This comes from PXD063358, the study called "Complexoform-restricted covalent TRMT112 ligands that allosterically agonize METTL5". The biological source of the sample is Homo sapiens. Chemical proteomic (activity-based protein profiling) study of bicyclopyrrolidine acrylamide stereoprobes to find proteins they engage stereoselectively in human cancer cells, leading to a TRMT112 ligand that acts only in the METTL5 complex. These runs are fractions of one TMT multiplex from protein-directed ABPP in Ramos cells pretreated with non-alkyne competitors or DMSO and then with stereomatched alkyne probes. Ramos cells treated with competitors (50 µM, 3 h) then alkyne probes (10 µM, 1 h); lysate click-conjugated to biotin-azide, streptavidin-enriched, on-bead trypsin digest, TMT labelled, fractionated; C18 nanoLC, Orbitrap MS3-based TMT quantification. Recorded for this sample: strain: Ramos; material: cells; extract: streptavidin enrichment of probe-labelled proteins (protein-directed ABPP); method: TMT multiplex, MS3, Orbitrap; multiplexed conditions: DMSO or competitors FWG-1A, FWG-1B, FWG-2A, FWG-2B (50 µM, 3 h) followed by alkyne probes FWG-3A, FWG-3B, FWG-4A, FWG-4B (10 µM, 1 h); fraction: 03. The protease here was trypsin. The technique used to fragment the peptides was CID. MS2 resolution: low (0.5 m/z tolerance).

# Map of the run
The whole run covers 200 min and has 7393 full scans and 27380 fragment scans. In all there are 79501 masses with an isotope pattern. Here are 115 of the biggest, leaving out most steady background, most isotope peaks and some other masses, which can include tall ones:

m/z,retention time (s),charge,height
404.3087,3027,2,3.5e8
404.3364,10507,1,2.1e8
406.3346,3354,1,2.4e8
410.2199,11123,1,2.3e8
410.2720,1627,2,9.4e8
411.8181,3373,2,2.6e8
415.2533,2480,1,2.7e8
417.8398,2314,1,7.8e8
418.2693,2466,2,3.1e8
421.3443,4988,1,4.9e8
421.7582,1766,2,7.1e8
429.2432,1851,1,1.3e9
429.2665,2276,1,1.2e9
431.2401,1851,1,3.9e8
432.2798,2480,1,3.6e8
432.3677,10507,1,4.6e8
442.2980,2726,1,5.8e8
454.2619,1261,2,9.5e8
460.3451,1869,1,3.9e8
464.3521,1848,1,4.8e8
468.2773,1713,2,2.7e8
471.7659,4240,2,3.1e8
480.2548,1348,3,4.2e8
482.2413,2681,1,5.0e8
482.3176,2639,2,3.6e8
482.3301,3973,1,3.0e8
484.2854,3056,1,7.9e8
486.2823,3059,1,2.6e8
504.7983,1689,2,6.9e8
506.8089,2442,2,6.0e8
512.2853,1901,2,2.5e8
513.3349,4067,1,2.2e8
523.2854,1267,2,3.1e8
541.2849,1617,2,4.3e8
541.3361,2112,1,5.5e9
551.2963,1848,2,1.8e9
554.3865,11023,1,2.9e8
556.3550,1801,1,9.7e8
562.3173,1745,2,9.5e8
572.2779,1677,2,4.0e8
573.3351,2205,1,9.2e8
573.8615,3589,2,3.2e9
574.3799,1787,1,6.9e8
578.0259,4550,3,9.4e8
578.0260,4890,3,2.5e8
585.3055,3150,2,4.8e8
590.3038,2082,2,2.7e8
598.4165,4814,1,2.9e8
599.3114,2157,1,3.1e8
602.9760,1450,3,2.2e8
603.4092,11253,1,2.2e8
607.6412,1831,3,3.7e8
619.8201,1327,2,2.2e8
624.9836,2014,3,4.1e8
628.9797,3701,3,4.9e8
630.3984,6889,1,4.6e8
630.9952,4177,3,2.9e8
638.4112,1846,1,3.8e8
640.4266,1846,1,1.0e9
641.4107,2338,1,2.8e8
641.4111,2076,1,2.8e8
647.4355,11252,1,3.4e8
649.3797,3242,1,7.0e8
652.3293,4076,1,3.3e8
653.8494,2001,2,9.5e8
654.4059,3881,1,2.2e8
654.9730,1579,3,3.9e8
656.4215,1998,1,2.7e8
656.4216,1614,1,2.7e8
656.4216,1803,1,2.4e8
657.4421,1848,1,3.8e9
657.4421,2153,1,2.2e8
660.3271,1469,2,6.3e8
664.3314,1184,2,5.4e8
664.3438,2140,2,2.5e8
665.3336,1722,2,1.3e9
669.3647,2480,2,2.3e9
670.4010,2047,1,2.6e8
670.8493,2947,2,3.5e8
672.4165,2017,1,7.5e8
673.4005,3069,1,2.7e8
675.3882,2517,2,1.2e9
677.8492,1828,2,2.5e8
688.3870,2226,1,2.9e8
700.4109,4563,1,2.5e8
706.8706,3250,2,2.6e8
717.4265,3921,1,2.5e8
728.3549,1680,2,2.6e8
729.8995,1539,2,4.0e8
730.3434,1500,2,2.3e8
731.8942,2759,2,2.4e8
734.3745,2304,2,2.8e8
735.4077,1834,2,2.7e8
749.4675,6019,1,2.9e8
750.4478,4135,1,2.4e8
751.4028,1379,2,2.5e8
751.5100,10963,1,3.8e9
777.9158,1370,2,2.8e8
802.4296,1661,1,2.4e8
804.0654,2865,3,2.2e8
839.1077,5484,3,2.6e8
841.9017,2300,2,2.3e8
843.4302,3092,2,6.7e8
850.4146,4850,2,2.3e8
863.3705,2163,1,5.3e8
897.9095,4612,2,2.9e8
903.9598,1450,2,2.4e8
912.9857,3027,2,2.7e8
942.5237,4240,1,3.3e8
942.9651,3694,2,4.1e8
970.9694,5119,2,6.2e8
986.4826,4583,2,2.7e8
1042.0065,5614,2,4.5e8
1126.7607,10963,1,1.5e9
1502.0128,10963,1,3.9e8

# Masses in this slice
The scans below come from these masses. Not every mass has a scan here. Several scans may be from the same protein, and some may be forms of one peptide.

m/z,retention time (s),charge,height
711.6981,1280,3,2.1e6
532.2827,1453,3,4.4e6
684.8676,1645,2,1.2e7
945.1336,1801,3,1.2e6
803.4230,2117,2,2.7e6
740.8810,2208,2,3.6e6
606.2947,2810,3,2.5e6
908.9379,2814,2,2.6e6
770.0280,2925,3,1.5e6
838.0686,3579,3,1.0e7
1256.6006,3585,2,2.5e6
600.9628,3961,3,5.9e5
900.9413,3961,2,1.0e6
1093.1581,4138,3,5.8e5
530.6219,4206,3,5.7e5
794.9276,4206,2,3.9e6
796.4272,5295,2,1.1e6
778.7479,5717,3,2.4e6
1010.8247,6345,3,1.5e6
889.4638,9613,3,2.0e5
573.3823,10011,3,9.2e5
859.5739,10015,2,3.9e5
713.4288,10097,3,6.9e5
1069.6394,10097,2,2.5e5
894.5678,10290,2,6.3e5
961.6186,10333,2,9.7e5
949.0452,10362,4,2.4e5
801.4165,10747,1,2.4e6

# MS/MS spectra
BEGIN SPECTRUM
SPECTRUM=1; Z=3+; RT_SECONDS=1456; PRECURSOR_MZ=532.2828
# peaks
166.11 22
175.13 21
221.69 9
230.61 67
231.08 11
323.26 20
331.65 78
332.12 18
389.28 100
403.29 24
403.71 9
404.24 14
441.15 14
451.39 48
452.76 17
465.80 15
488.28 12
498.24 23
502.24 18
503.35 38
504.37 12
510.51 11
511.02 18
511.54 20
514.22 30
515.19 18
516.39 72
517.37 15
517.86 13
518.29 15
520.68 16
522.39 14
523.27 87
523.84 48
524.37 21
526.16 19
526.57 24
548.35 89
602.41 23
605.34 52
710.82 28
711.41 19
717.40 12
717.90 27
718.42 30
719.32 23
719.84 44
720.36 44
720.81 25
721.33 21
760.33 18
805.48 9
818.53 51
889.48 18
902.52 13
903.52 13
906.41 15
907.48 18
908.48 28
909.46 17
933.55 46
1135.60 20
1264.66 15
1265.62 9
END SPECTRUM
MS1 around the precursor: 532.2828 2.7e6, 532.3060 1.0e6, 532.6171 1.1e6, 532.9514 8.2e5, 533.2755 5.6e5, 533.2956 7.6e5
Potential peptides: {"[+304.2071]-VVVTDDSDERR": 0.99}
From: Myb-binding protein 1A (MYBBP1A, Q9BQG0)
Fragment assignments: {"y(1) +R": 175.13, "y(2)(2+) +R": 166.11, "y(3)(2+) +E": 230.61, "y(5)(2+) +SD": 331.65, "y(6)(2+) +D": 389.28, "b(2) +[+304.2071]-VV": 503.35, "b(3) +V": 602.41, "b(5) +TD": 818.53, "b(6) +D": 933.55, "b(7)(2+) +S": 511.02, "b(8) +D": 1135.60, "b(9) +E": 1264.66, "b(10)(2+) +R": 710.82, "y(6)-NH3": 760.33, "y(8)-H2O(2+)": 488.28, "parent-H2O(3+)": 526.57, "b(2) 13C": 504.37, "b(9) 13C": 1265.62}

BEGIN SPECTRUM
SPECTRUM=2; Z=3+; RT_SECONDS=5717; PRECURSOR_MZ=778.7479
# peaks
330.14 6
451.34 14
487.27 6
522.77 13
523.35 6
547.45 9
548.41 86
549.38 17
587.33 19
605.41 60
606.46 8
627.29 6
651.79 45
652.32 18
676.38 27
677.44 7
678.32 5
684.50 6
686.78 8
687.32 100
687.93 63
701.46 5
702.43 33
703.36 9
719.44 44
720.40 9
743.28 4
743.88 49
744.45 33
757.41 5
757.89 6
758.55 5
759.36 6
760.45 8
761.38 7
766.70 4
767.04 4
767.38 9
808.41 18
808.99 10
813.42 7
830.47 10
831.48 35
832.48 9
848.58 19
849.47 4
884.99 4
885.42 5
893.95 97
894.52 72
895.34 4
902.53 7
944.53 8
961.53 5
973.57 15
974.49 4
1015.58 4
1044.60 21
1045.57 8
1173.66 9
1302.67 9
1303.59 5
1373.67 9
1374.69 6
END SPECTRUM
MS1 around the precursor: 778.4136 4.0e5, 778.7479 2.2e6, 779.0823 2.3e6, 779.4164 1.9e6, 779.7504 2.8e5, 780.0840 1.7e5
Potential peptides: {"[+304.2071]-ELEPEAAEEALENGPK[+304.2071]": 0.99}
From: Golgi resident protein GCP60 (ACBD3, Q9H3P7)
Fragment assignments: {"y(1) +K[+304.2071]": 451.34, "y(2) +P": 548.41, "y(3) +G": 605.41, "y(4) +N": 719.44, "y(5) +E": 848.58, "y(6) +L": 961.53, "b(2) +[+304.2071]-EL": 547.45, "b(3) +E": 676.38, "b(5) +PE": 902.53, "b(6) +A": 973.57, "b(7) +A": 1044.60, "b(7)(2+)": 522.77, "b(8) +E": 1173.66, "b(9) +E": 1302.67, "b(9)(2+)": 651.79, "b(10) +A": 1373.67, "b(10)(2+)": 687.32, "b(11)(2+) +L": 743.88, "b(12)(2+) +E": 808.41, "b(14)(2+) +NG": 893.95, "y(4)-H2O": 701.46, "y(4)-NH3": 702.43, "y(5)-NH3": 831.48, "y(6)-NH3": 944.53, "y(7)-NH3": 1015.58, "b(14)-H2O(2+)": 884.99, "b(8)(2+) or y(3)-H2O": 587.33, "y(2) 13C": 549.38, "y(3) 13C": 606.46, "b(3) 13C": 677.44, "y(4)-NH3 13C": 703.36, "y(4) 13C": 720.40, "y(5)-NH3 13C": 832.48, "y(5) 13C": 849.47, "b(6) 13C": 974.49, "b(7) 13C": 1045.57, "b(9) 13C": 1303.59, "b(10) 13C": 1374.69}

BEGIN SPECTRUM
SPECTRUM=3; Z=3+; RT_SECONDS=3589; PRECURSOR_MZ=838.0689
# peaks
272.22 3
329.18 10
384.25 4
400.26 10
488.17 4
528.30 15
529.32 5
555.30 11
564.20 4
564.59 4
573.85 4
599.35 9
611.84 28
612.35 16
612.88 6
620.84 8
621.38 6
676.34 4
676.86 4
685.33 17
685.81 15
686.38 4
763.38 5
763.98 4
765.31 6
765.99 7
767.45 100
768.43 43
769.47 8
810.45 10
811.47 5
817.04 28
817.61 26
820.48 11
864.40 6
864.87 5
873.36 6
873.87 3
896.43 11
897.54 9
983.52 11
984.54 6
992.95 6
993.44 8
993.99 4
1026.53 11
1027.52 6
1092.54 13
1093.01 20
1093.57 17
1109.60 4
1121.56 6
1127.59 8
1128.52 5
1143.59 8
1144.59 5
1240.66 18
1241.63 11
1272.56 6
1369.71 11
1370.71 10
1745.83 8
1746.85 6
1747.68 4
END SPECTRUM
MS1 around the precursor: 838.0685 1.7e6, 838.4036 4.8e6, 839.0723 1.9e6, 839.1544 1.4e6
Potential peptides: {"[+304.2071]-QTFESETLEC[+57.0215]SEPAAQAGPR": 0.99}
From: Dedicator of cytokinesis protein 8 (DOCK8, Q8NF50)
Fragment assignments: {"y(2) +PR": 272.22, "y(3) +G": 329.18, "y(4) +A": 400.26, "y(5) +Q": 528.30, "y(6) +A": 599.35, "y(8) +PA": 767.45, "y(8)(2+)": 384.25, "y(9) +E": 896.43, "y(10) +S": 983.52, "y(11) +C[+57.0215]": 1143.59, "y(12) +E": 1272.56, "b(4)": 810.45, "b(6) +SE": 1026.53, "b(7) +T": 1127.59, "b(8) +L": 1240.66, "b(8)(2+)": 620.84, "b(9) +E": 1369.71, "b(10)(2+) +C[+57.0215]": 765.31, "b(12) +SE": 1745.83, "b(12)(2+)": 873.36, "b(15)(2+) +PAA": 993.44, "b(17)(2+) +QA": 1093.01, "b(7)-H2O": 1109.60, "b(12)-H2O(2+)": 864.40, "y(5) 13C": 529.32, "y(8) 13C": 768.43, "b(4) 13C": 811.47, "y(10) 13C": 984.54, "b(6) 13C": 1027.52, "b(7) 13C": 1128.52, "y(11) 13C": 1144.59, "b(8) 13C": 1241.63, "b(9) 13C": 1370.71, "b(12) 13C": 1746.85}

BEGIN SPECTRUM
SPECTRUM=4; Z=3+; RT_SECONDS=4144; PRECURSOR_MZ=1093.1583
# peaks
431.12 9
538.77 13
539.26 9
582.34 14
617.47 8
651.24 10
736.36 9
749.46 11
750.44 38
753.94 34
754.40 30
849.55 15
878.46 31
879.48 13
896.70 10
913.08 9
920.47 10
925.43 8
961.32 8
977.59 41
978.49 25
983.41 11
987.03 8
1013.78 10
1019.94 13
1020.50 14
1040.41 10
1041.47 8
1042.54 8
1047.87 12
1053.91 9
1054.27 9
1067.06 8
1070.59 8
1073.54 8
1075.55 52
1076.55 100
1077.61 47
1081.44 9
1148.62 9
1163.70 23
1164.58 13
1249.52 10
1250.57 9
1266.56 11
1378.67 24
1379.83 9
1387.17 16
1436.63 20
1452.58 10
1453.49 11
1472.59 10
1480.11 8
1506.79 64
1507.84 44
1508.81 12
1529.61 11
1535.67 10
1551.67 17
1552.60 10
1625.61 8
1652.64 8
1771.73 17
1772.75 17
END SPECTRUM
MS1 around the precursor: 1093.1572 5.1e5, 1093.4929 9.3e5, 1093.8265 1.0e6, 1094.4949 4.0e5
Potential peptides: {"[+304.2071]-ESDLEVVSSQQPTTNC[+57.0215]QSSC[+57.0215]TEGEVTT": 0.99}
From: C2 domain-containing protein 5 (C2CD5, Q86YS7)
Fragment assignments: {"y(7)": 736.36, "y(9) +SC[+57.0215]": 983.41, "y(10) +S": 1070.59, "y(13) +NC[+57.0215]Q": 1472.59, "y(16) +PTT": 1771.73, "b(4)": 749.46, "b(5) +E": 878.46, "b(6) +V": 977.59, "b(7) +V": 1076.55, "b(8) +S": 1163.70, "b(8)(2+)": 582.34, "b(10) +SQ": 1378.67, "b(11) +Q": 1506.79, "b(11)(2+)": 753.94, "b(16)(2+)": 1040.41, "b(24)(2+)": 1480.11, "b(25)(2+) +V": 1529.61, "y(6)-H2O": 617.47, "b(5) 13C": 879.48, "b(6) 13C": 978.49, "b(7) 13C": 1077.61, "b(8) 13C": 1164.58, "b(10) 13C": 1379.83, "b(11) 13C": 1507.84, "y(16) 13C": 1772.75}

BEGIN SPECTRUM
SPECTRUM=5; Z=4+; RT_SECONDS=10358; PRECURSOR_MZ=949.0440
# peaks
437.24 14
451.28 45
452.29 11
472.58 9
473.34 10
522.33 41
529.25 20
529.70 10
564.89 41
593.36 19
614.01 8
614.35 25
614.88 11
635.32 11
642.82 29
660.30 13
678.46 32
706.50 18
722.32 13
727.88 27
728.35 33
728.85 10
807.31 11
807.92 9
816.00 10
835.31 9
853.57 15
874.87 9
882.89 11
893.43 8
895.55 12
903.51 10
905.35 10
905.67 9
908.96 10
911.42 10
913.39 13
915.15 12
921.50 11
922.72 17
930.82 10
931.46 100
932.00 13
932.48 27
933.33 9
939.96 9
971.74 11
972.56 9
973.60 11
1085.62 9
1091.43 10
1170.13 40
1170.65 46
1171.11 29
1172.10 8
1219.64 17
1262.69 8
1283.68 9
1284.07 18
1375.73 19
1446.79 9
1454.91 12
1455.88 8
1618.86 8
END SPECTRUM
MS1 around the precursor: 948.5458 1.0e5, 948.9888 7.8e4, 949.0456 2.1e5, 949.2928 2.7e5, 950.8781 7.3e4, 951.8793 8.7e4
Potential peptides: {"[+304.2071]-AAAAAVGGALAVGAVPVVLSAM[+15.9949]GFTGAGIAASSIAAK[+304.2071]": 0.90}
From: Interferon alpha-inducible protein 27-like protein 2 (IFI27L2, Q9H2X8)
Fragment assignments: {"y(1) +K[+304.2071]": 451.28, "y(2) +A": 522.33, "y(3) +A": 593.36, "y(4) +I": 706.50, "y(17)(2+)": 922.72, "y(22)(2+)": 1170.13, "y(23)(2+) +V": 1219.64, "y(25)(2+) +GA": 1283.68, "b(5)": 660.30, "b(11)(2+)": 564.89, "b(14)(2+) +VGA": 678.46, "b(15) +V": 1454.91, "b(19)(2+)": 932.00, "y(1) 13C": 452.29, "b(15) 13C": 1455.88}

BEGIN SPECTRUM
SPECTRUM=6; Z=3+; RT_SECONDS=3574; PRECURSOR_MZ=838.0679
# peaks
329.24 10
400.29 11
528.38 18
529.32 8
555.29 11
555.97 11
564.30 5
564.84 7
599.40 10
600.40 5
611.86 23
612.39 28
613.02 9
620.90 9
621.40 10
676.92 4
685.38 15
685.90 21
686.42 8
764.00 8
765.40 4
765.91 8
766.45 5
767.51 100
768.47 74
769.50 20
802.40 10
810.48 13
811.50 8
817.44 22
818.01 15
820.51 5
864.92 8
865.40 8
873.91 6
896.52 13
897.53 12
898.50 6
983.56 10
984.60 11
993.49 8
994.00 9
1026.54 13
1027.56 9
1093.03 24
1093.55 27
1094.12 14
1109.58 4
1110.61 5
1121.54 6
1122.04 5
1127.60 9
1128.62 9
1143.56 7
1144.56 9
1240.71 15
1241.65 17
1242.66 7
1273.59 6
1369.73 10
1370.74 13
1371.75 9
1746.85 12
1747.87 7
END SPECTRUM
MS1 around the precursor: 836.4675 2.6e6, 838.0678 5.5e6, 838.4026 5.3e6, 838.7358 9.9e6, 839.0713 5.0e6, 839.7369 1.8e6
Same precursor as scan 3 and at about the same time. Shared peaks include scan 3's y(3), y(4), y(5), y(6), y(8), y(9), y(10) and y(11).
Potential peptides: {"[+304.2071]-QTFESETLEC[+57.0215]SEPAAQAGPR": 0.99}
From: Dedicator of cytokinesis protein 8 (DOCK8, Q8NF50)
Fragment assignments: {"y(3) +GPR": 329.24, "y(4) +A": 400.29, "y(5) +Q": 528.38, "y(6) +A": 599.40, "y(8) +PA": 767.51, "y(9) +E": 896.52, "y(10) +S": 983.56, "y(11) +C[+57.0215]": 1143.56, "b(4)": 810.48, "b(6) +SE": 1026.54, "b(7) +T": 1127.60, "b(8) +L": 1240.71, "b(8)(2+)": 620.90, "b(9) +E": 1369.73, "b(10)(2+) +C[+57.0215]": 765.40, "b(7)-H2O": 1109.58, "b(7)-NH3": 1110.61, "y(5) 13C": 529.32, "y(6) 13C": 600.40, "b(4) 13C": 811.50, "b(6) 13C": 1027.56}

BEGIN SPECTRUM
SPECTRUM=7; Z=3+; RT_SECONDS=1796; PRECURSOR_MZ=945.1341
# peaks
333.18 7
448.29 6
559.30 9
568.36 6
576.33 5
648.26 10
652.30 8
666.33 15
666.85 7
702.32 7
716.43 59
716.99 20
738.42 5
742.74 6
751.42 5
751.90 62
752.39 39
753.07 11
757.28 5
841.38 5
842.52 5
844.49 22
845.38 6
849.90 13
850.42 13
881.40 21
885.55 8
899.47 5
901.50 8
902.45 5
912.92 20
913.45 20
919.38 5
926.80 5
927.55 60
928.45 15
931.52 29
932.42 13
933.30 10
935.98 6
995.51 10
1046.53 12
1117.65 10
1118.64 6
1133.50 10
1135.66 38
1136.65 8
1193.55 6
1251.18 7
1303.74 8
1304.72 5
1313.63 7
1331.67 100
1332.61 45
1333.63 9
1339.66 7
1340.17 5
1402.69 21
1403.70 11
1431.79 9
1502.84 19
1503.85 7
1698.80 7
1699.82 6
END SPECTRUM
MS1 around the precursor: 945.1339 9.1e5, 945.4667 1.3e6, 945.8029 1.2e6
Potential peptides: {"[+304.2071]-RDAAASASTPAQAPTSDSPVAEDASR": 0.90}
From: FAD-linked sulfhydryl oxidase ALR (GFER, P55789)
Fragment assignments: {"y(3) +ASR": 333.18, "y(4) +D": 448.29, "y(6) +AE": 648.26, "y(8) +PV": 844.49, "y(9) +S": 931.52, "y(10) +D": 1046.53, "y(11) +S": 1133.50, "y(13) +PT": 1331.67, "y(13)(2+)": 666.33, "y(14) +A": 1402.69, "y(17) +PAQ": 1698.80, "y(17)(2+)": 849.90, "b(2) +[+304.2071]-RD": 576.33, "b(9)": 1135.66, "b(9)(2+)": 568.36, "b(11) +PA": 1303.74, "b(11)(2+)": 652.30, "b(12) +Q": 1431.79, "b(12)(2+)": 716.43, "b(13) +A": 1502.84, "b(13)(2+)": 751.90, "b(18)(2+)": 995.51, "b(22)(2+)": 1193.55, "b(23)(2+) +D": 1251.18, "y(9)-H2O": 913.45, "y(13)-H2O": 1313.63, "b(9)-H2O": 1117.65, "b(16)-H2O(2+)": 885.55, "y(5)-H2O or b(2)-NH3": 559.30, "y(8) 13C": 845.38, "y(9) 13C": 932.42, "b(9) 13C": 1136.65, "b(11) 13C": 1304.72, "y(13) 13C": 1332.61, "y(14) 13C": 1403.70, "b(13) 13C": 1503.85, "y(17) 13C": 1699.82}

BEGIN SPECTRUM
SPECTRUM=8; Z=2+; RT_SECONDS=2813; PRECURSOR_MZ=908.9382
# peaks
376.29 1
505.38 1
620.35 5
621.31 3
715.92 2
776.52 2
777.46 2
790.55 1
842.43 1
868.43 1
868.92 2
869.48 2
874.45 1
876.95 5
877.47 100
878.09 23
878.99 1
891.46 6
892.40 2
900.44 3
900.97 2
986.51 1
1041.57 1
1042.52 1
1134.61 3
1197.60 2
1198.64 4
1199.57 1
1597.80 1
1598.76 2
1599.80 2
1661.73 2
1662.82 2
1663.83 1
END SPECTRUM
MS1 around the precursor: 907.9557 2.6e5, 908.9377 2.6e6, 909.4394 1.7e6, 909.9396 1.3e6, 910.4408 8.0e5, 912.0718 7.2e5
Potential peptides: {"[+304.2071]-AEDYEENLQVM[+15.9949]R": 0.90}
From: Kinesin-like protein KIF23 (KIF23, Q02241)
Fragment assignments: {"b(3) +[+304.2071]-AED": 620.35, "b(3) 13C": 621.31}

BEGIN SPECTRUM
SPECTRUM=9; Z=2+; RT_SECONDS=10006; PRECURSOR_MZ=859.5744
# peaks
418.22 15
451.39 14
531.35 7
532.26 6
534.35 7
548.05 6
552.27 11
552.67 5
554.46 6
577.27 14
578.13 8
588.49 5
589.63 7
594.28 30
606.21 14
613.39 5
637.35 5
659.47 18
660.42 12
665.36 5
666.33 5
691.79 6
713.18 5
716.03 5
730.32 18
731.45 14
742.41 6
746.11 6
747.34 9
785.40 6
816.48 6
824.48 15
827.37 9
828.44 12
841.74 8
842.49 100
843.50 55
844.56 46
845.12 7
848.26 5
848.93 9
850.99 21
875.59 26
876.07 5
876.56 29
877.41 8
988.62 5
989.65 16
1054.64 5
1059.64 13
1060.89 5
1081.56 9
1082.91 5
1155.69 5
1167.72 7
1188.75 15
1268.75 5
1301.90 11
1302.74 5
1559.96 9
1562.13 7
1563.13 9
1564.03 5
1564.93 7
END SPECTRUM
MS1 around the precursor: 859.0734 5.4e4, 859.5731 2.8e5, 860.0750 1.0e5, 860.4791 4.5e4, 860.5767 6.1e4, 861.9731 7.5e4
Potential peptides: {"[+304.2071]-LLGAALPLLTK[+304.2071]": 0.99}
From: Myb-binding protein 1A (MYBBP1A, Q9BQG0)
Fragment assignments: {"y(1) +K[+304.2071]": 451.39, "y(2) +T": 552.27, "y(3) +L": 665.36, "y(5) +PL": 875.59, "y(6) +L": 988.62, "y(7) +A": 1059.64, "y(9)(2+) +GA": 594.28, "b(1) +[+304.2071]-L": 418.22, "b(2) +L": 531.35, "b(3) +G": 588.49, "b(4) +A": 659.47, "b(5) +A": 730.32, "y(2)-H2O": 534.35}

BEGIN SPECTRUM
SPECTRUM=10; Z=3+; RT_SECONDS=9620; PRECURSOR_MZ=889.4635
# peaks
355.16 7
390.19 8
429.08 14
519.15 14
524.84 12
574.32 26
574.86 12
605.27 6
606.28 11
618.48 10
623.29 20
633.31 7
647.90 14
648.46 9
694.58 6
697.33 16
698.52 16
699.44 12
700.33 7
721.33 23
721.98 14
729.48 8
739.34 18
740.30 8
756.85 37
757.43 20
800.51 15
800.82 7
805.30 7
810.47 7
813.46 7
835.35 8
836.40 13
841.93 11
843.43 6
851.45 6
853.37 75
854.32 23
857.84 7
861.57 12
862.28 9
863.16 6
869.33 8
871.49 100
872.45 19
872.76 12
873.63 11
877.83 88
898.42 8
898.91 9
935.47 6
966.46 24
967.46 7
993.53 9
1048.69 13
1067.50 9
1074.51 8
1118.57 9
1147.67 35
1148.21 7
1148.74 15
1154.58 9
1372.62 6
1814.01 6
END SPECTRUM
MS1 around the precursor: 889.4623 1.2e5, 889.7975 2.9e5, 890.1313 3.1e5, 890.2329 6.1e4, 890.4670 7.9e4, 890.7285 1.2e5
Potential peptides: {"[+304.2071]-SLLGPYLVFM[+15.9949]ASTINGYEGTGR": 0.99}
From: RNA cytidine acetyltransferase (NAT10, Q9H0A0)
Fragment assignments: {"y(4)": 390.19, "y(5) +E": 519.15, "y(7) +GY": 739.34, "y(8) +N": 853.37, "y(9) +I": 966.46, "y(10) +T": 1067.50, "y(11) +S": 1154.58, "y(13) +M[+15.9949]A": 1372.62, "b(3) +[+304.2071]-SLL": 618.48, "b(6) +GPY": 935.47, "b(7) +L": 1048.69, "b(7)(2+)": 524.84, "b(8) +V": 1147.67, "b(8)(2+)": 574.32, "b(9)(2+) +F": 647.90, "b(11)(2+) +M[+15.9949]A": 756.85, "b(12)(2+) +S": 800.51, "b(13)(2+) +T": 851.45, "b(14) +I": 1814.01, "b(16)(2+) +NG": 993.53, "b(17)(2+) +Y": 1074.51, "y(7)-H2O": 721.33, "y(8)-H2O": 835.35, "y(8)-NH3": 836.40, "b(13)-H2O(2+)": 841.93, "b(14)-H2O(2+)": 898.42, "y(7) 13C": 740.30, "y(8) 13C": 854.32, "y(9) 13C": 967.46}

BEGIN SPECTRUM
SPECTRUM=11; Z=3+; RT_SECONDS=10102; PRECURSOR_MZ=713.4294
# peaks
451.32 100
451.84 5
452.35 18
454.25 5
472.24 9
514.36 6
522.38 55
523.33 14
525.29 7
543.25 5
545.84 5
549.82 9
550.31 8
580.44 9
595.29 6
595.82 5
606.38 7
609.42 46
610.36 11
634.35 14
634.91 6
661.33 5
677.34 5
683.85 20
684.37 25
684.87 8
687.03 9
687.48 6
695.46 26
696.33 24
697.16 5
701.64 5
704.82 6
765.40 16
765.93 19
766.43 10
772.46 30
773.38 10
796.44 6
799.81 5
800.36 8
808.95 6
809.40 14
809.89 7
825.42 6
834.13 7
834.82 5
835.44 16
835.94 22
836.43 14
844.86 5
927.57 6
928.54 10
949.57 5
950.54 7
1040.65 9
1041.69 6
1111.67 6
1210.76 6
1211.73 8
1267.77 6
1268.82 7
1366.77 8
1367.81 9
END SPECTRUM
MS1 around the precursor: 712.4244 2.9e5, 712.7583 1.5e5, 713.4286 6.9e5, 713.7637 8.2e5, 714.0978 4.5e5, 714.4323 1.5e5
Potential peptides: {"VTATVAGLTLLAVGVYSAK[+304.2071]": 0.99}
From: ATPase family AAA domain-containing protein 3A (ATAD3A, Q9NVI7) (or a close relative)
Fragment assignments: {"y(1) +K[+304.2071]": 451.32, "y(2) +A": 522.38, "y(3) +S": 609.42, "y(4) +Y": 772.46, "y(6) +GV": 928.54, "y(7)(2+) +V": 514.36, "y(8)(2+) +A": 549.82, "y(9) +L": 1211.73, "y(14)(2+)": 834.13, "b(5)": 472.24, "b(6) +A": 543.25, "b(10)": 927.57, "b(11) +L": 1040.65, "b(12) +A": 1111.67, "b(13) +V": 1210.76, "b(14) +G": 1267.77, "b(14)(2+)": 634.35, "b(15) +V": 1366.77, "b(15)(2+)": 684.37, "b(16)(2+) +Y": 765.93, "b(17)(2+) +S": 809.40, "b(5)-H2O": 454.25, "b(6)-H2O": 525.29, "b(8)-H2O": 695.46, "b(9)-H2O": 796.44, "b(18)-H2O(2+)": 835.44, "y(2) 13C": 523.33, "y(3) 13C": 610.36, "y(4) 13C": 773.38, "b(11) 13C": 1041.69, "b(15) 13C": 1367.81}

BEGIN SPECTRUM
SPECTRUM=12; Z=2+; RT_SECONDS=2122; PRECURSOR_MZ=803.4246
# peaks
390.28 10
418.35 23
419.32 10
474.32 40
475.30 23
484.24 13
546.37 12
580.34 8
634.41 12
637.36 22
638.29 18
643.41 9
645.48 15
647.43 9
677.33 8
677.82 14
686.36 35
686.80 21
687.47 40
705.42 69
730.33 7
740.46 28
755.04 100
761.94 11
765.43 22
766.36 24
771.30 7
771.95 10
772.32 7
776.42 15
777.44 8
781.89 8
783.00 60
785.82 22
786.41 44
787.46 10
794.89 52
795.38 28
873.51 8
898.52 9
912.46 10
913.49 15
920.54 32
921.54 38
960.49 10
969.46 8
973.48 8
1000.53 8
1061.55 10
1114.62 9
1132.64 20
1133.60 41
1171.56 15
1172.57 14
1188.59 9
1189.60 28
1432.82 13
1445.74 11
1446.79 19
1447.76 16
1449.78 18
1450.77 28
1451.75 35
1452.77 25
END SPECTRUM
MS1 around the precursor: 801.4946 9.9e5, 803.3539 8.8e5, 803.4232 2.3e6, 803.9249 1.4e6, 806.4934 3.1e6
Potential peptides: {"[+304.2071]-IQTSGEPDVAER": 0.90}
From: SHC SH2 domain-binding protein 1 (SHCBP1, Q8NEM2)
Fragment assignments: {"y(4)": 474.32, "y(6) +PD": 686.36, "y(11)": 1188.59, "b(1) +[+304.2071]-I": 418.35, "b(2) +Q": 546.37, "b(3) +T": 647.43, "b(6) +SGE": 920.54, "b(8) +PD": 1132.64, "y(11)-NH3": 1171.56, "b(7)-NH3": 1000.53, "b(8)-H2O": 1114.62, "a(1)": 390.28, "parent-H2O(2+)": 794.89}

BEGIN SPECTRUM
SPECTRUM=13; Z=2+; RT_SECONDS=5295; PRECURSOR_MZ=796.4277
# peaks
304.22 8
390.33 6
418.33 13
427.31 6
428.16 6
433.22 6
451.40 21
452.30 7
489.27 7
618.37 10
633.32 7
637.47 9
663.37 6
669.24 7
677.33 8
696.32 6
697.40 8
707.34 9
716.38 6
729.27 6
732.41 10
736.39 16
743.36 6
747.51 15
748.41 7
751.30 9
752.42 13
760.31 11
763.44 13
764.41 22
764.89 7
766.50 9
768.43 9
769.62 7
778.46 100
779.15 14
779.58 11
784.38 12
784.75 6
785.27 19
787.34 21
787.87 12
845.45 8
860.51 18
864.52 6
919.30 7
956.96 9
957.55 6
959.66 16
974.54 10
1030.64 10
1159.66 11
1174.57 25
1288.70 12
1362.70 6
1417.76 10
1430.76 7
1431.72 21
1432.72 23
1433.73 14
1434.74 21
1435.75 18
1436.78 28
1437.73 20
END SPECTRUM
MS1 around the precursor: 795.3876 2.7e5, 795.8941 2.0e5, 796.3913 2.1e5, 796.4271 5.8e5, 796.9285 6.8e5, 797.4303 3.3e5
Potential peptides: {"[+304.2071]-LAEELVAEEER": 0.99}
From: Tetratricopeptide repeat protein 31 (TTC31, Q49AM3)
Fragment assignments: {"y(2) +ER": 304.22, "y(3) +E": 433.22, "y(5) +AE": 633.32, "y(6) +V": 732.41, "y(7) +L": 845.45, "y(8) +E": 974.54, "y(10) +AE": 1174.57, "b(1) +[+304.2071]-L": 418.33, "b(2) +A": 489.27, "b(3) +E": 618.37, "b(4) +E": 747.51, "b(5) +L": 860.51, "b(6) +V": 959.66, "b(7) +A": 1030.64, "b(8) +E": 1159.66, "b(9) +E": 1288.70, "b(10) +E": 1417.76, "y(8)-NH3": 957.55, "a(1)": 390.33, "parent-H2O(2+)": 787.34, "b(4) 13C": 748.41}

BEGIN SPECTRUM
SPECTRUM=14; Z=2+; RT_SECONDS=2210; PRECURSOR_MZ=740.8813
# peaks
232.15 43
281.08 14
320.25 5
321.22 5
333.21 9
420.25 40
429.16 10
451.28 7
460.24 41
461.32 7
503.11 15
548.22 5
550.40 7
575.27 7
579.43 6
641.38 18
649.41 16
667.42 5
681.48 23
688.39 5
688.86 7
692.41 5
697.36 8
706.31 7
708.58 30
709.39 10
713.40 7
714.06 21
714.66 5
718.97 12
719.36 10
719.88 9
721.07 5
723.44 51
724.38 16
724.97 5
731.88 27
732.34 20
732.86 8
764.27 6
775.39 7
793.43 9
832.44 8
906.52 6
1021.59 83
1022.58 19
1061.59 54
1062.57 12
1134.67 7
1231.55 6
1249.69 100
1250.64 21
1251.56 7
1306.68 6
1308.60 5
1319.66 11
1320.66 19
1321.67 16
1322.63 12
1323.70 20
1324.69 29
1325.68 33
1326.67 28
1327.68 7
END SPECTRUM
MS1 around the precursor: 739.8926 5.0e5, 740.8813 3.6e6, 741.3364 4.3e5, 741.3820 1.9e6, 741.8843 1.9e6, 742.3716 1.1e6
Potential peptides: {"[+304.2071]-DTQGSLDLDGR": 0.99}
From: Dedicator of cytokinesis protein 11 (DOCK11, Q5JSL3)
Fragment assignments: {"y(2) +GR": 232.15, "y(4) +LD": 460.24, "y(5) +D": 575.27, "y(8) +GSL": 832.44, "y(10) +TQ": 1061.59, "b(1) +[+304.2071]-D": 420.25, "b(3) +TQ": 649.41, "b(4) +G": 706.31, "b(5) +S": 793.43, "b(6) +L": 906.52, "b(7) +D": 1021.59, "b(8) +L": 1134.67, "b(9) +D": 1249.69, "b(10) +G": 1306.68, "b(9)-H2O": 1231.55, "parent-H2O(2+)": 731.88, "y(4) 13C": 461.32, "b(7) 13C": 1022.58, "y(10) 13C": 1062.57, "b(9) 13C": 1250.64}

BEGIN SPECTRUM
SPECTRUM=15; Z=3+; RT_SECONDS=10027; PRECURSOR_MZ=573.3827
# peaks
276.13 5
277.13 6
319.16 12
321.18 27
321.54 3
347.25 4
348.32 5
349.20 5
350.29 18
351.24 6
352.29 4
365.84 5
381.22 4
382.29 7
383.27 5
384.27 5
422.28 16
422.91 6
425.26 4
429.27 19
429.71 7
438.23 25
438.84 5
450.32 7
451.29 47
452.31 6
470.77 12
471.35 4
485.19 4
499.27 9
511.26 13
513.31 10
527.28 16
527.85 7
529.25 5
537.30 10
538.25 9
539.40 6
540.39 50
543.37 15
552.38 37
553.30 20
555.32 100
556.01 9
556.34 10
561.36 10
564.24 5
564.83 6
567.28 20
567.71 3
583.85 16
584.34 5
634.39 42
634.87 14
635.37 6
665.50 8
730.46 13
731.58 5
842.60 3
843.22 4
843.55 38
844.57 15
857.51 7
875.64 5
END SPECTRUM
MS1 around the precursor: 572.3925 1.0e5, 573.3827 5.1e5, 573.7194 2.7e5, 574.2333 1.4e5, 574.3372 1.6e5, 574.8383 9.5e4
The same neutral mass as scan 9, at another charge and at about the same time. Recurring here: that scan's b(5), y(1), y(2), y(3) and y(5).
Potential peptides: {"[+304.2071]-LLGAALPLLTK[+304.2071]": 0.90}
From: Myb-binding protein 1A (MYBBP1A, Q9BQG0)
Fragment assignments: {"y(1) +K[+304.2071]": 451.29, "y(2) +T": 552.38, "y(3) +L": 665.50, "y(5) +PL": 875.64, "y(5)(2+)": 438.23, "b(5)": 730.46, "b(6) +L": 843.55, "b(6)(2+)": 422.28, "b(7)(2+) +P": 470.77, "b(8)(2+) +L": 527.28, "b(9)(2+) +L": 583.85, "b(10)(2+) +T": 634.39, "b(2)-H2O": 513.31, "y(1) 13C": 452.31, "b(5) 13C": 731.58, "b(6) 13C": 844.57}

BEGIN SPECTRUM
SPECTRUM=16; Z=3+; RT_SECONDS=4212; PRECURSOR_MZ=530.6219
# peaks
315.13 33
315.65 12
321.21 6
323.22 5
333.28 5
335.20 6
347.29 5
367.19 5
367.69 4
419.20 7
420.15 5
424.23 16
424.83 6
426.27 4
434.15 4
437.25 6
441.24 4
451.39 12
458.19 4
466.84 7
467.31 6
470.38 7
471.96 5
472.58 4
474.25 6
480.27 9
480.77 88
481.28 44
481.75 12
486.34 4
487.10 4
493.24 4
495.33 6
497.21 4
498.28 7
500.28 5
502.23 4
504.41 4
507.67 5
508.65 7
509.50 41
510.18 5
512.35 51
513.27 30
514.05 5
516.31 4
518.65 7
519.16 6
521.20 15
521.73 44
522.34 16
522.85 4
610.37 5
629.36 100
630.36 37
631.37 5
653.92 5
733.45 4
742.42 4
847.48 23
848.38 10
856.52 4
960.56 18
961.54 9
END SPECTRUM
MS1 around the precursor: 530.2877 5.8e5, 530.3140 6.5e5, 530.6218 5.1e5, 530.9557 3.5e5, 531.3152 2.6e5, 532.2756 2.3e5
Potential peptides: {"[+304.2071]-ELGENLPIEDR with an M+1 precursor": 0.99}
From: Serine/threonine-protein phosphatase 2A 65 kDa regulatory subunit A beta isoform (PPP2R1B, P30154)
Fragment assignments: {"y(3) +EDR": 419.20, "y(5) +PI": 629.36, "y(5)(2+)": 315.13, "y(6) +L": 742.42, "y(7) +N": 856.52, "y(9)(2+) +GE": 521.73, "b(1) +[+304.2071]-E": 434.15, "b(4) +LGE": 733.45, "b(5) +N": 847.48, "b(5)(2+)": 424.23, "b(6) +L": 960.56, "b(6)(2+)": 480.77, "y(5) 13C": 630.36, "b(5) 13C": 848.38, "b(6) 13C": 961.54}

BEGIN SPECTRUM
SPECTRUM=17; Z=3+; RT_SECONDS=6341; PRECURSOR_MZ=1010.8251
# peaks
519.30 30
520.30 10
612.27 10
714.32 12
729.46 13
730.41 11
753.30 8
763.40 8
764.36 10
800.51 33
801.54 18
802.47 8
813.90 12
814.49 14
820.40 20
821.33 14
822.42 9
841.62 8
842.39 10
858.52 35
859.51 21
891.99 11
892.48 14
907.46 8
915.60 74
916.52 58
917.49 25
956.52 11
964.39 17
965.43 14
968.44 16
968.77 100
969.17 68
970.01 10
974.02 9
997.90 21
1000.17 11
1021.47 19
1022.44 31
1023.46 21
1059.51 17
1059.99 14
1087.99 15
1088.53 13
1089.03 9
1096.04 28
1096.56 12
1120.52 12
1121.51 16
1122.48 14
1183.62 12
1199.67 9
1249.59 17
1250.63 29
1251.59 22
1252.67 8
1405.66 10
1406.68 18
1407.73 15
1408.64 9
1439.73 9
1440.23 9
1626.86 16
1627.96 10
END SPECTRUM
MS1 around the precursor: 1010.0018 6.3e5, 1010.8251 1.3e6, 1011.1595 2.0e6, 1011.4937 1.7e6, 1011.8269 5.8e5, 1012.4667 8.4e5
Potential peptides: {"[+304.2071]-DVPLADPGLDNDVGVEVGGSGGC[+57.0215]LEER": 0.99}
From: Mid1-interacting protein 1 (MID1IP1, Q9NPA3)
Fragment assignments: {"y(6)": 763.40, "y(7) +G": 820.40, "y(8) +S": 907.46, "y(9) +G": 964.39, "y(10) +G": 1021.47, "y(11) +V": 1120.52, "y(12) +E": 1249.59, "y(14) +GV": 1405.66, "b(2) +[+304.2071]-DV": 519.30, "b(4) +PL": 729.46, "b(5) +A": 800.51, "b(6) +D": 915.60, "b(13)(2+)": 813.90, "y(17)-H2O(2+)": 858.52, "b(2) 13C": 520.30, "b(5) 13C": 801.54}

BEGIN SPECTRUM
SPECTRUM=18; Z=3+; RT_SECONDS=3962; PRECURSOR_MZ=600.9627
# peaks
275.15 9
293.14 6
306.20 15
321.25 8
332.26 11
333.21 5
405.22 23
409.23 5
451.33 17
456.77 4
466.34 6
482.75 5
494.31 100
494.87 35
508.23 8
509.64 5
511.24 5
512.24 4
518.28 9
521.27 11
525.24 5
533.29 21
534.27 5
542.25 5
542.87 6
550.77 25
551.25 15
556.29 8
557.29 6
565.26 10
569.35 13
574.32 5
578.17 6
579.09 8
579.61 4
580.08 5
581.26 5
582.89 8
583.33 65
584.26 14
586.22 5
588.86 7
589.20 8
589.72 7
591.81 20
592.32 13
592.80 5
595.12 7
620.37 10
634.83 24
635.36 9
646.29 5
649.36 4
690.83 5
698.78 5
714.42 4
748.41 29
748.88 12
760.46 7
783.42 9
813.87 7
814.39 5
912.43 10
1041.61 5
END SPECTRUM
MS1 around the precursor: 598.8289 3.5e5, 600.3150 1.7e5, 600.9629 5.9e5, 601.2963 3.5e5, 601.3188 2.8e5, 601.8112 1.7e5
Potential peptides: {"[+304.2071]-AEDYEENLQVMR": 0.90}
From: Kinesin-like protein KIF23 (KIF23, Q02241)
Fragment assignments: {"y(2) +MR": 306.20, "y(3) +V": 405.22, "y(4) +Q": 533.29, "y(5) +L": 646.29, "y(6) +N": 760.46, "b(3) +[+304.2071]-AED": 620.37, "b(4) +Y": 783.42, "b(5) +E": 912.43, "b(6) +E": 1041.61, "b(6)(2+)": 521.27, "b(8)(2+) +NL": 634.83, "b(10)(2+) +QV": 748.41, "b(11)(2+) +M": 813.87, "b(7)-H2O(2+)": 569.35, "a(3)": 592.32, "y(4) 13C": 534.27}

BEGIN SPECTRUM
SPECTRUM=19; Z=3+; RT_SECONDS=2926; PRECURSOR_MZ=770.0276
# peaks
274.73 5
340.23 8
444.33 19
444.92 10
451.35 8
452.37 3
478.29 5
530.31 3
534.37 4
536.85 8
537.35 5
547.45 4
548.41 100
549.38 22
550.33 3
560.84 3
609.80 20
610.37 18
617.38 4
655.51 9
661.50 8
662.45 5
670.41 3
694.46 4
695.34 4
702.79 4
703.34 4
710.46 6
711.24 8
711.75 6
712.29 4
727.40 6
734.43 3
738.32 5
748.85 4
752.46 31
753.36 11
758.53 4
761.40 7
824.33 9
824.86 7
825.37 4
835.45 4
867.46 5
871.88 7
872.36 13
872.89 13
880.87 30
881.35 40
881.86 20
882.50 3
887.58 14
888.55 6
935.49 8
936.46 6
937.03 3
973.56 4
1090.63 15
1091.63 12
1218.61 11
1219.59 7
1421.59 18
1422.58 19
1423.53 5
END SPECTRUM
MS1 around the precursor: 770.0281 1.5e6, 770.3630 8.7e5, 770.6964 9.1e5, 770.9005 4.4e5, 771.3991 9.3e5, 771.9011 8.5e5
Potential peptides: {"SGYEEDNEC[+57.0215]HVTPELPK[+304.2071]": 0.85}
From: A-kinase anchor protein 11 (AKAP11, Q9UKA4)
Fragment assignments: {"y(1) +K[+304.2071]": 451.35, "y(2) +P": 548.41, "y(3) +L": 661.50, "y(5) +PE": 887.58, "y(5)(2+)": 444.33, "b(12)": 1421.59, "b(12)(2+)": 711.24, "b(14)(2+) +PE": 824.33, "b(15)(2+) +L": 881.35, "y(2)-H2O": 530.31, "y(1) 13C": 452.37, "y(2) 13C": 549.38, "y(5) 13C": 888.55, "b(12) 13C": 1422.58}

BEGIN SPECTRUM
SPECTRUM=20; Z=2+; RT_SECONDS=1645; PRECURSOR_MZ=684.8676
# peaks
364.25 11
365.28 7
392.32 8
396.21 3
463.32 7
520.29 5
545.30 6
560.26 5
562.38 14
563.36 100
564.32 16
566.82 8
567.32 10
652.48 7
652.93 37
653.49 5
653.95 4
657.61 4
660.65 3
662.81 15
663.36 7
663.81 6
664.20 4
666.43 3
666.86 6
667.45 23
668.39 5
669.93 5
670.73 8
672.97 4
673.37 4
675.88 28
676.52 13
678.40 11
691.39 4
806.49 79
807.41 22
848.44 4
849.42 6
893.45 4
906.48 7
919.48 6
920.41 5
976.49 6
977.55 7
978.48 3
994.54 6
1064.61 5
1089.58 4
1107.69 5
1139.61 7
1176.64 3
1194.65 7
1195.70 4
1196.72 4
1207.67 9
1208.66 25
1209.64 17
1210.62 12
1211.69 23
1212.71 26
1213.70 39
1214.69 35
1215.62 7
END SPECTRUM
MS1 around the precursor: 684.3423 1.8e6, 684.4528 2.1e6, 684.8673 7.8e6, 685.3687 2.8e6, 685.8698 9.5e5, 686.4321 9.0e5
Potential peptides: {"[+304.2071]-SAVEDSTLSR": 0.99}
From: U7 snRNA-associated Sm-like protein LSm11 (LSM11, P83369)
Fragment assignments: {"y(5)": 563.36, "y(6) +D": 678.40, "y(7) +E": 807.41, "y(8) +V": 906.48, "y(9) +A": 977.55, "b(1) +[+304.2071]-S": 392.32, "b(2) +A": 463.32, "b(3) +V": 562.38, "b(4) +E": 691.39, "b(5) +D": 806.49, "b(6) +S": 893.45, "b(7) +T": 994.54, "b(8) +L": 1107.69, "b(9) +S": 1194.65, "y(5)-H2O": 545.30, "b(4)-H2O": 673.37, "b(7)-H2O": 976.49, "b(8)-H2O": 1089.58, "b(9)-H2O": 1176.64, "a(1)": 364.25, "a(4)": 663.36, "parent-H2O(2+)": 675.88, "y(5) 13C": 564.32, "y(9) 13C": 978.48, "b(9) 13C": 1195.70}

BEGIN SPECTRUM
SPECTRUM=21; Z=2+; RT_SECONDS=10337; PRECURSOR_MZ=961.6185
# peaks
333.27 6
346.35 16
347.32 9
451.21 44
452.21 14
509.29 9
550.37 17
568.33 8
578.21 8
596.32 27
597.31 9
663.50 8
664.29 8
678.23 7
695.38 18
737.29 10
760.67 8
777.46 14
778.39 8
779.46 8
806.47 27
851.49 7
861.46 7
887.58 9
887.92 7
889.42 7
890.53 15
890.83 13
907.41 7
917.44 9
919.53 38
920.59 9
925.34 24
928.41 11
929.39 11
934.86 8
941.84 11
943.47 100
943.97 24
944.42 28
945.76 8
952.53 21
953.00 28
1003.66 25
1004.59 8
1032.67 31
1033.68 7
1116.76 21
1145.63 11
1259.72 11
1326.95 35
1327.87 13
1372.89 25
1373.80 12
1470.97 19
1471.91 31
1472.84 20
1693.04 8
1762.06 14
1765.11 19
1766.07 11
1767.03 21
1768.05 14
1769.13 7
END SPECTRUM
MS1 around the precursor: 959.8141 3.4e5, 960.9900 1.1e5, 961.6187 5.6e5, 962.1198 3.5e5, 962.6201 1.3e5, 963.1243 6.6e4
Potential peptides: {"[+304.2071]-FGSPIIILNLVK[+304.2071]": 0.99}
From: Polyphosphoinositide phosphatase (FIG4, Q92562)
Fragment assignments: {"y(1) +K[+304.2071]": 451.21, "y(2) +V": 550.37, "y(3) +L": 663.50, "y(4) +N": 777.46, "y(5) +L": 890.53, "y(6) +I": 1003.66, "y(7) +I": 1116.76, "y(9) +PI": 1326.95, "y(11) +GS": 1470.97, "b(2) +[+304.2071]-FG": 509.29, "b(3) +S": 596.32, "b(5) +PI": 806.47, "b(6) +I": 919.53, "b(7) +I": 1032.67, "b(8) +L": 1145.63, "b(9) +N": 1259.72, "b(10) +L": 1372.89, "b(11) +V": 1471.91, "b(3)-H2O": 578.21, "a(3)": 568.33, "parent-H2O(2+)": 952.53, "b(3) 13C": 597.31, "y(4) 13C": 778.39, "b(6) 13C": 920.59, "b(7) 13C": 1033.68, "y(9) 13C": 1327.87, "b(10) 13C": 1373.80, "b(11) 13C": 1472.84}

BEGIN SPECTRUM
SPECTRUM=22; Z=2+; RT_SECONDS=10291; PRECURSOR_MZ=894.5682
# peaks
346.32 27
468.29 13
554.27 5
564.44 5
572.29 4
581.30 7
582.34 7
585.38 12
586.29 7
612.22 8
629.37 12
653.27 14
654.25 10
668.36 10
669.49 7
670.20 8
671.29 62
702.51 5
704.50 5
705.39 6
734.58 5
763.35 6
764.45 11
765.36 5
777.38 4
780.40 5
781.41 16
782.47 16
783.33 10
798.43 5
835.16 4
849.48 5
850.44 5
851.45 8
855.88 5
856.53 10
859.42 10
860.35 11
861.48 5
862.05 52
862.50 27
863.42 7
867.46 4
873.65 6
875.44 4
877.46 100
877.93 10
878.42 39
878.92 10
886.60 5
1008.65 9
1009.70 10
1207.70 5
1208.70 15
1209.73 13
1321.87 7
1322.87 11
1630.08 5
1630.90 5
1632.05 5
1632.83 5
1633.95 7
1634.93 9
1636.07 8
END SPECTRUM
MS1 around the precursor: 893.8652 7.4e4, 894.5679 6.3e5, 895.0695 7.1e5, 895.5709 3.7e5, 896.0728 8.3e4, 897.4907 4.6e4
Potential peptides: {"[+304.2071]-YISLLPVIPVTLR": 0.90}
From: Sterol regulatory element-binding protein cleavage-activating protein (SCAP, Q12770)
Fragment assignments: {"y(5)": 585.38, "y(11)": 1207.70, "b(1) +[+304.2071]-Y": 468.29, "b(2) +I": 581.30, "b(3) +S": 668.36, "b(4) +L": 781.41, "y(7)-NH3": 780.40, "b(4)-H2O": 763.35, "b(4)-NH3": 764.45, "y(8)-NH3 or b(5)-NH3": 877.46, "b(4)-NH3 13C": 765.36}

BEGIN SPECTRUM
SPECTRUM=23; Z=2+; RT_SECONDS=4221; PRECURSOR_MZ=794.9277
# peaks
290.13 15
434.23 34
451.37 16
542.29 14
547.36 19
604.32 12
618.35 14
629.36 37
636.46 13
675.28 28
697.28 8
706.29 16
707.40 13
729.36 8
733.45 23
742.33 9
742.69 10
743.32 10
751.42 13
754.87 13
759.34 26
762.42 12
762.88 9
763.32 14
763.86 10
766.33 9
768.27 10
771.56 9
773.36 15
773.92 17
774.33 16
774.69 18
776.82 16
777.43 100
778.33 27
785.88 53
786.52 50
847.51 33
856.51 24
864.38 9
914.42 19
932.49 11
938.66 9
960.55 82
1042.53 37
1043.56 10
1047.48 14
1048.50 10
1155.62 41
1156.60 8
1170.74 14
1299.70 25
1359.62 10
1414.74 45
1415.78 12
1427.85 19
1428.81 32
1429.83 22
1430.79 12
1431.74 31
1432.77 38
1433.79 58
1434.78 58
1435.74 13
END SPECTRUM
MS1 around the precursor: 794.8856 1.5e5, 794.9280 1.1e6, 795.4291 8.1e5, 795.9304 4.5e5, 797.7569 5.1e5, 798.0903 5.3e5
Potential peptides: {"[+304.2071]-ELGENLPIEDR": 0.99}
From: Serine/threonine-protein phosphatase 2A 65 kDa regulatory subunit A beta isoform (PPP2R1B, P30154)
Fragment assignments: {"y(2) +DR": 290.13, "y(5) +PIE": 629.36, "y(6) +L": 742.33, "y(7) +N": 856.51, "y(9) +GE": 1042.53, "y(10) +L": 1155.62, "b(1) +[+304.2071]-E": 434.23, "b(2) +L": 547.36, "b(3) +G": 604.32, "b(4) +E": 733.45, "b(5) +N": 847.51, "b(6) +L": 960.55, "b(8) +PI": 1170.74, "b(9) +E": 1299.70, "b(10) +D": 1414.74, "parent-H2O(2+)": 785.88, "y(9) 13C": 1043.56, "y(10) 13C": 1156.60, "b(10) 13C": 1415.78}

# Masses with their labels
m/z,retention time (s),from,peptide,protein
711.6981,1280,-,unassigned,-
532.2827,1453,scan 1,[+304.2071]-VVVTDDSDERR,MYBBP1A
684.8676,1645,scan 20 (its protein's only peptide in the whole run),[+304.2071]-SAVEDSTLSR,LSM11 (rests on one peptide)
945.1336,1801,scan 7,[+304.2071]-RDAAASASTPAQAPTSDSPVAEDASR,GFER
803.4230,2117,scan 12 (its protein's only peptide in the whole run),[+304.2071]-IQTSGEPDVAER,SHCBP1 (rests on one peptide)
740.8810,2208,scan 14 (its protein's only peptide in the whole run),[+304.2071]-DTQGSLDLDGR,DOCK11 (rests on one peptide)
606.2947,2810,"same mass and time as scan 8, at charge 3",[+304.2071]-AEDYEENLQVM[+15.9949]R,KIF23
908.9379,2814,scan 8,[+304.2071]-AEDYEENLQVM[+15.9949]R,KIF23
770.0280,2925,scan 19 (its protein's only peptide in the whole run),SGYEEDNEC[+57.0215]HVTPELPK[+304.2071],AKAP11 (rests on one peptide)
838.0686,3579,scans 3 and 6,[+304.2071]-QTFESETLEC[+57.0215]SEPAAQAGPR,DOCK8
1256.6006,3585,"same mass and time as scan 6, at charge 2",[+304.2071]-QTFESETLEC[+57.0215]SEPAAQAGPR,DOCK8
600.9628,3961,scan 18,[+304.2071]-AEDYEENLQVMR,KIF23
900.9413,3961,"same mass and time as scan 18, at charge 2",[+304.2071]-AEDYEENLQVMR,KIF23
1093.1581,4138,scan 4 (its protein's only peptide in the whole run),[+304.2071]-ESDLEVVSSQQPTTNC[+57.0215]QSSC[+57.0215]TEGEVTT,C2CD5 (rests on one peptide)
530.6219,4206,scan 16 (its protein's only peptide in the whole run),[+304.2071]-ELGENLPIEDR with an M+1 precursor,PPP2R1B (rests on one peptide)
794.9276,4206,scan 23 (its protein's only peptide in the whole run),[+304.2071]-ELGENLPIEDR,PPP2R1B (rests on one peptide)
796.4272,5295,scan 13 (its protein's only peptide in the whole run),[+304.2071]-LAEELVAEEER,TTC31 (rests on one peptide)
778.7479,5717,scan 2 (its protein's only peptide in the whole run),[+304.2071]-ELEPEAAEEALENGPK[+304.2071],ACBD3 (rests on one peptide)
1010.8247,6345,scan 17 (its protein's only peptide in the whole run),[+304.2071]-DVPLADPGLDNDVGVEVGGSGGC[+57.0215]LEER,MID1IP1 (rests on one peptide)
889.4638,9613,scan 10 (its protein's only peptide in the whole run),[+304.2071]-SLLGPYLVFM[+15.9949]ASTINGYEGTGR,NAT10 (rests on one peptide)
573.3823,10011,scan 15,[+304.2071]-LLGAALPLLTK[+304.2071],MYBBP1A
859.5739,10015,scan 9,[+304.2071]-LLGAALPLLTK[+304.2071],MYBBP1A
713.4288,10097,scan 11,VTATVAGLTLLAVGVYSAK[+304.2071],ATAD3A (or a close relative)
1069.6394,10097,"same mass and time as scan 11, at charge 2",VTATVAGLTLLAVGVYSAK[+304.2071],ATAD3A (or a close relative)
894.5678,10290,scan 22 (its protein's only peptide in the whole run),[+304.2071]-YISLLPVIPVTLR,SCAP (rests on one peptide)
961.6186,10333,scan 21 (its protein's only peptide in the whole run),[+304.2071]-FGSPIIILNLVK[+304.2071],FIG4 (rests on one peptide)
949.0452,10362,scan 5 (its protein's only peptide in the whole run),[+304.2071]-AAAAAVGGALAVGAVPVVLSAM[+15.9949]GFTGAGIAASSIAAK[+304.2071],IFI27L2 (rests on one peptide)
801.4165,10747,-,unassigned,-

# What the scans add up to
- Scans 1, 9 and 15: 2 peptides of Myb-binding protein 1A (MYBBP1A, Q9BQG0). These scans cover residues 308-318 and 705-715 of its 1328 residues.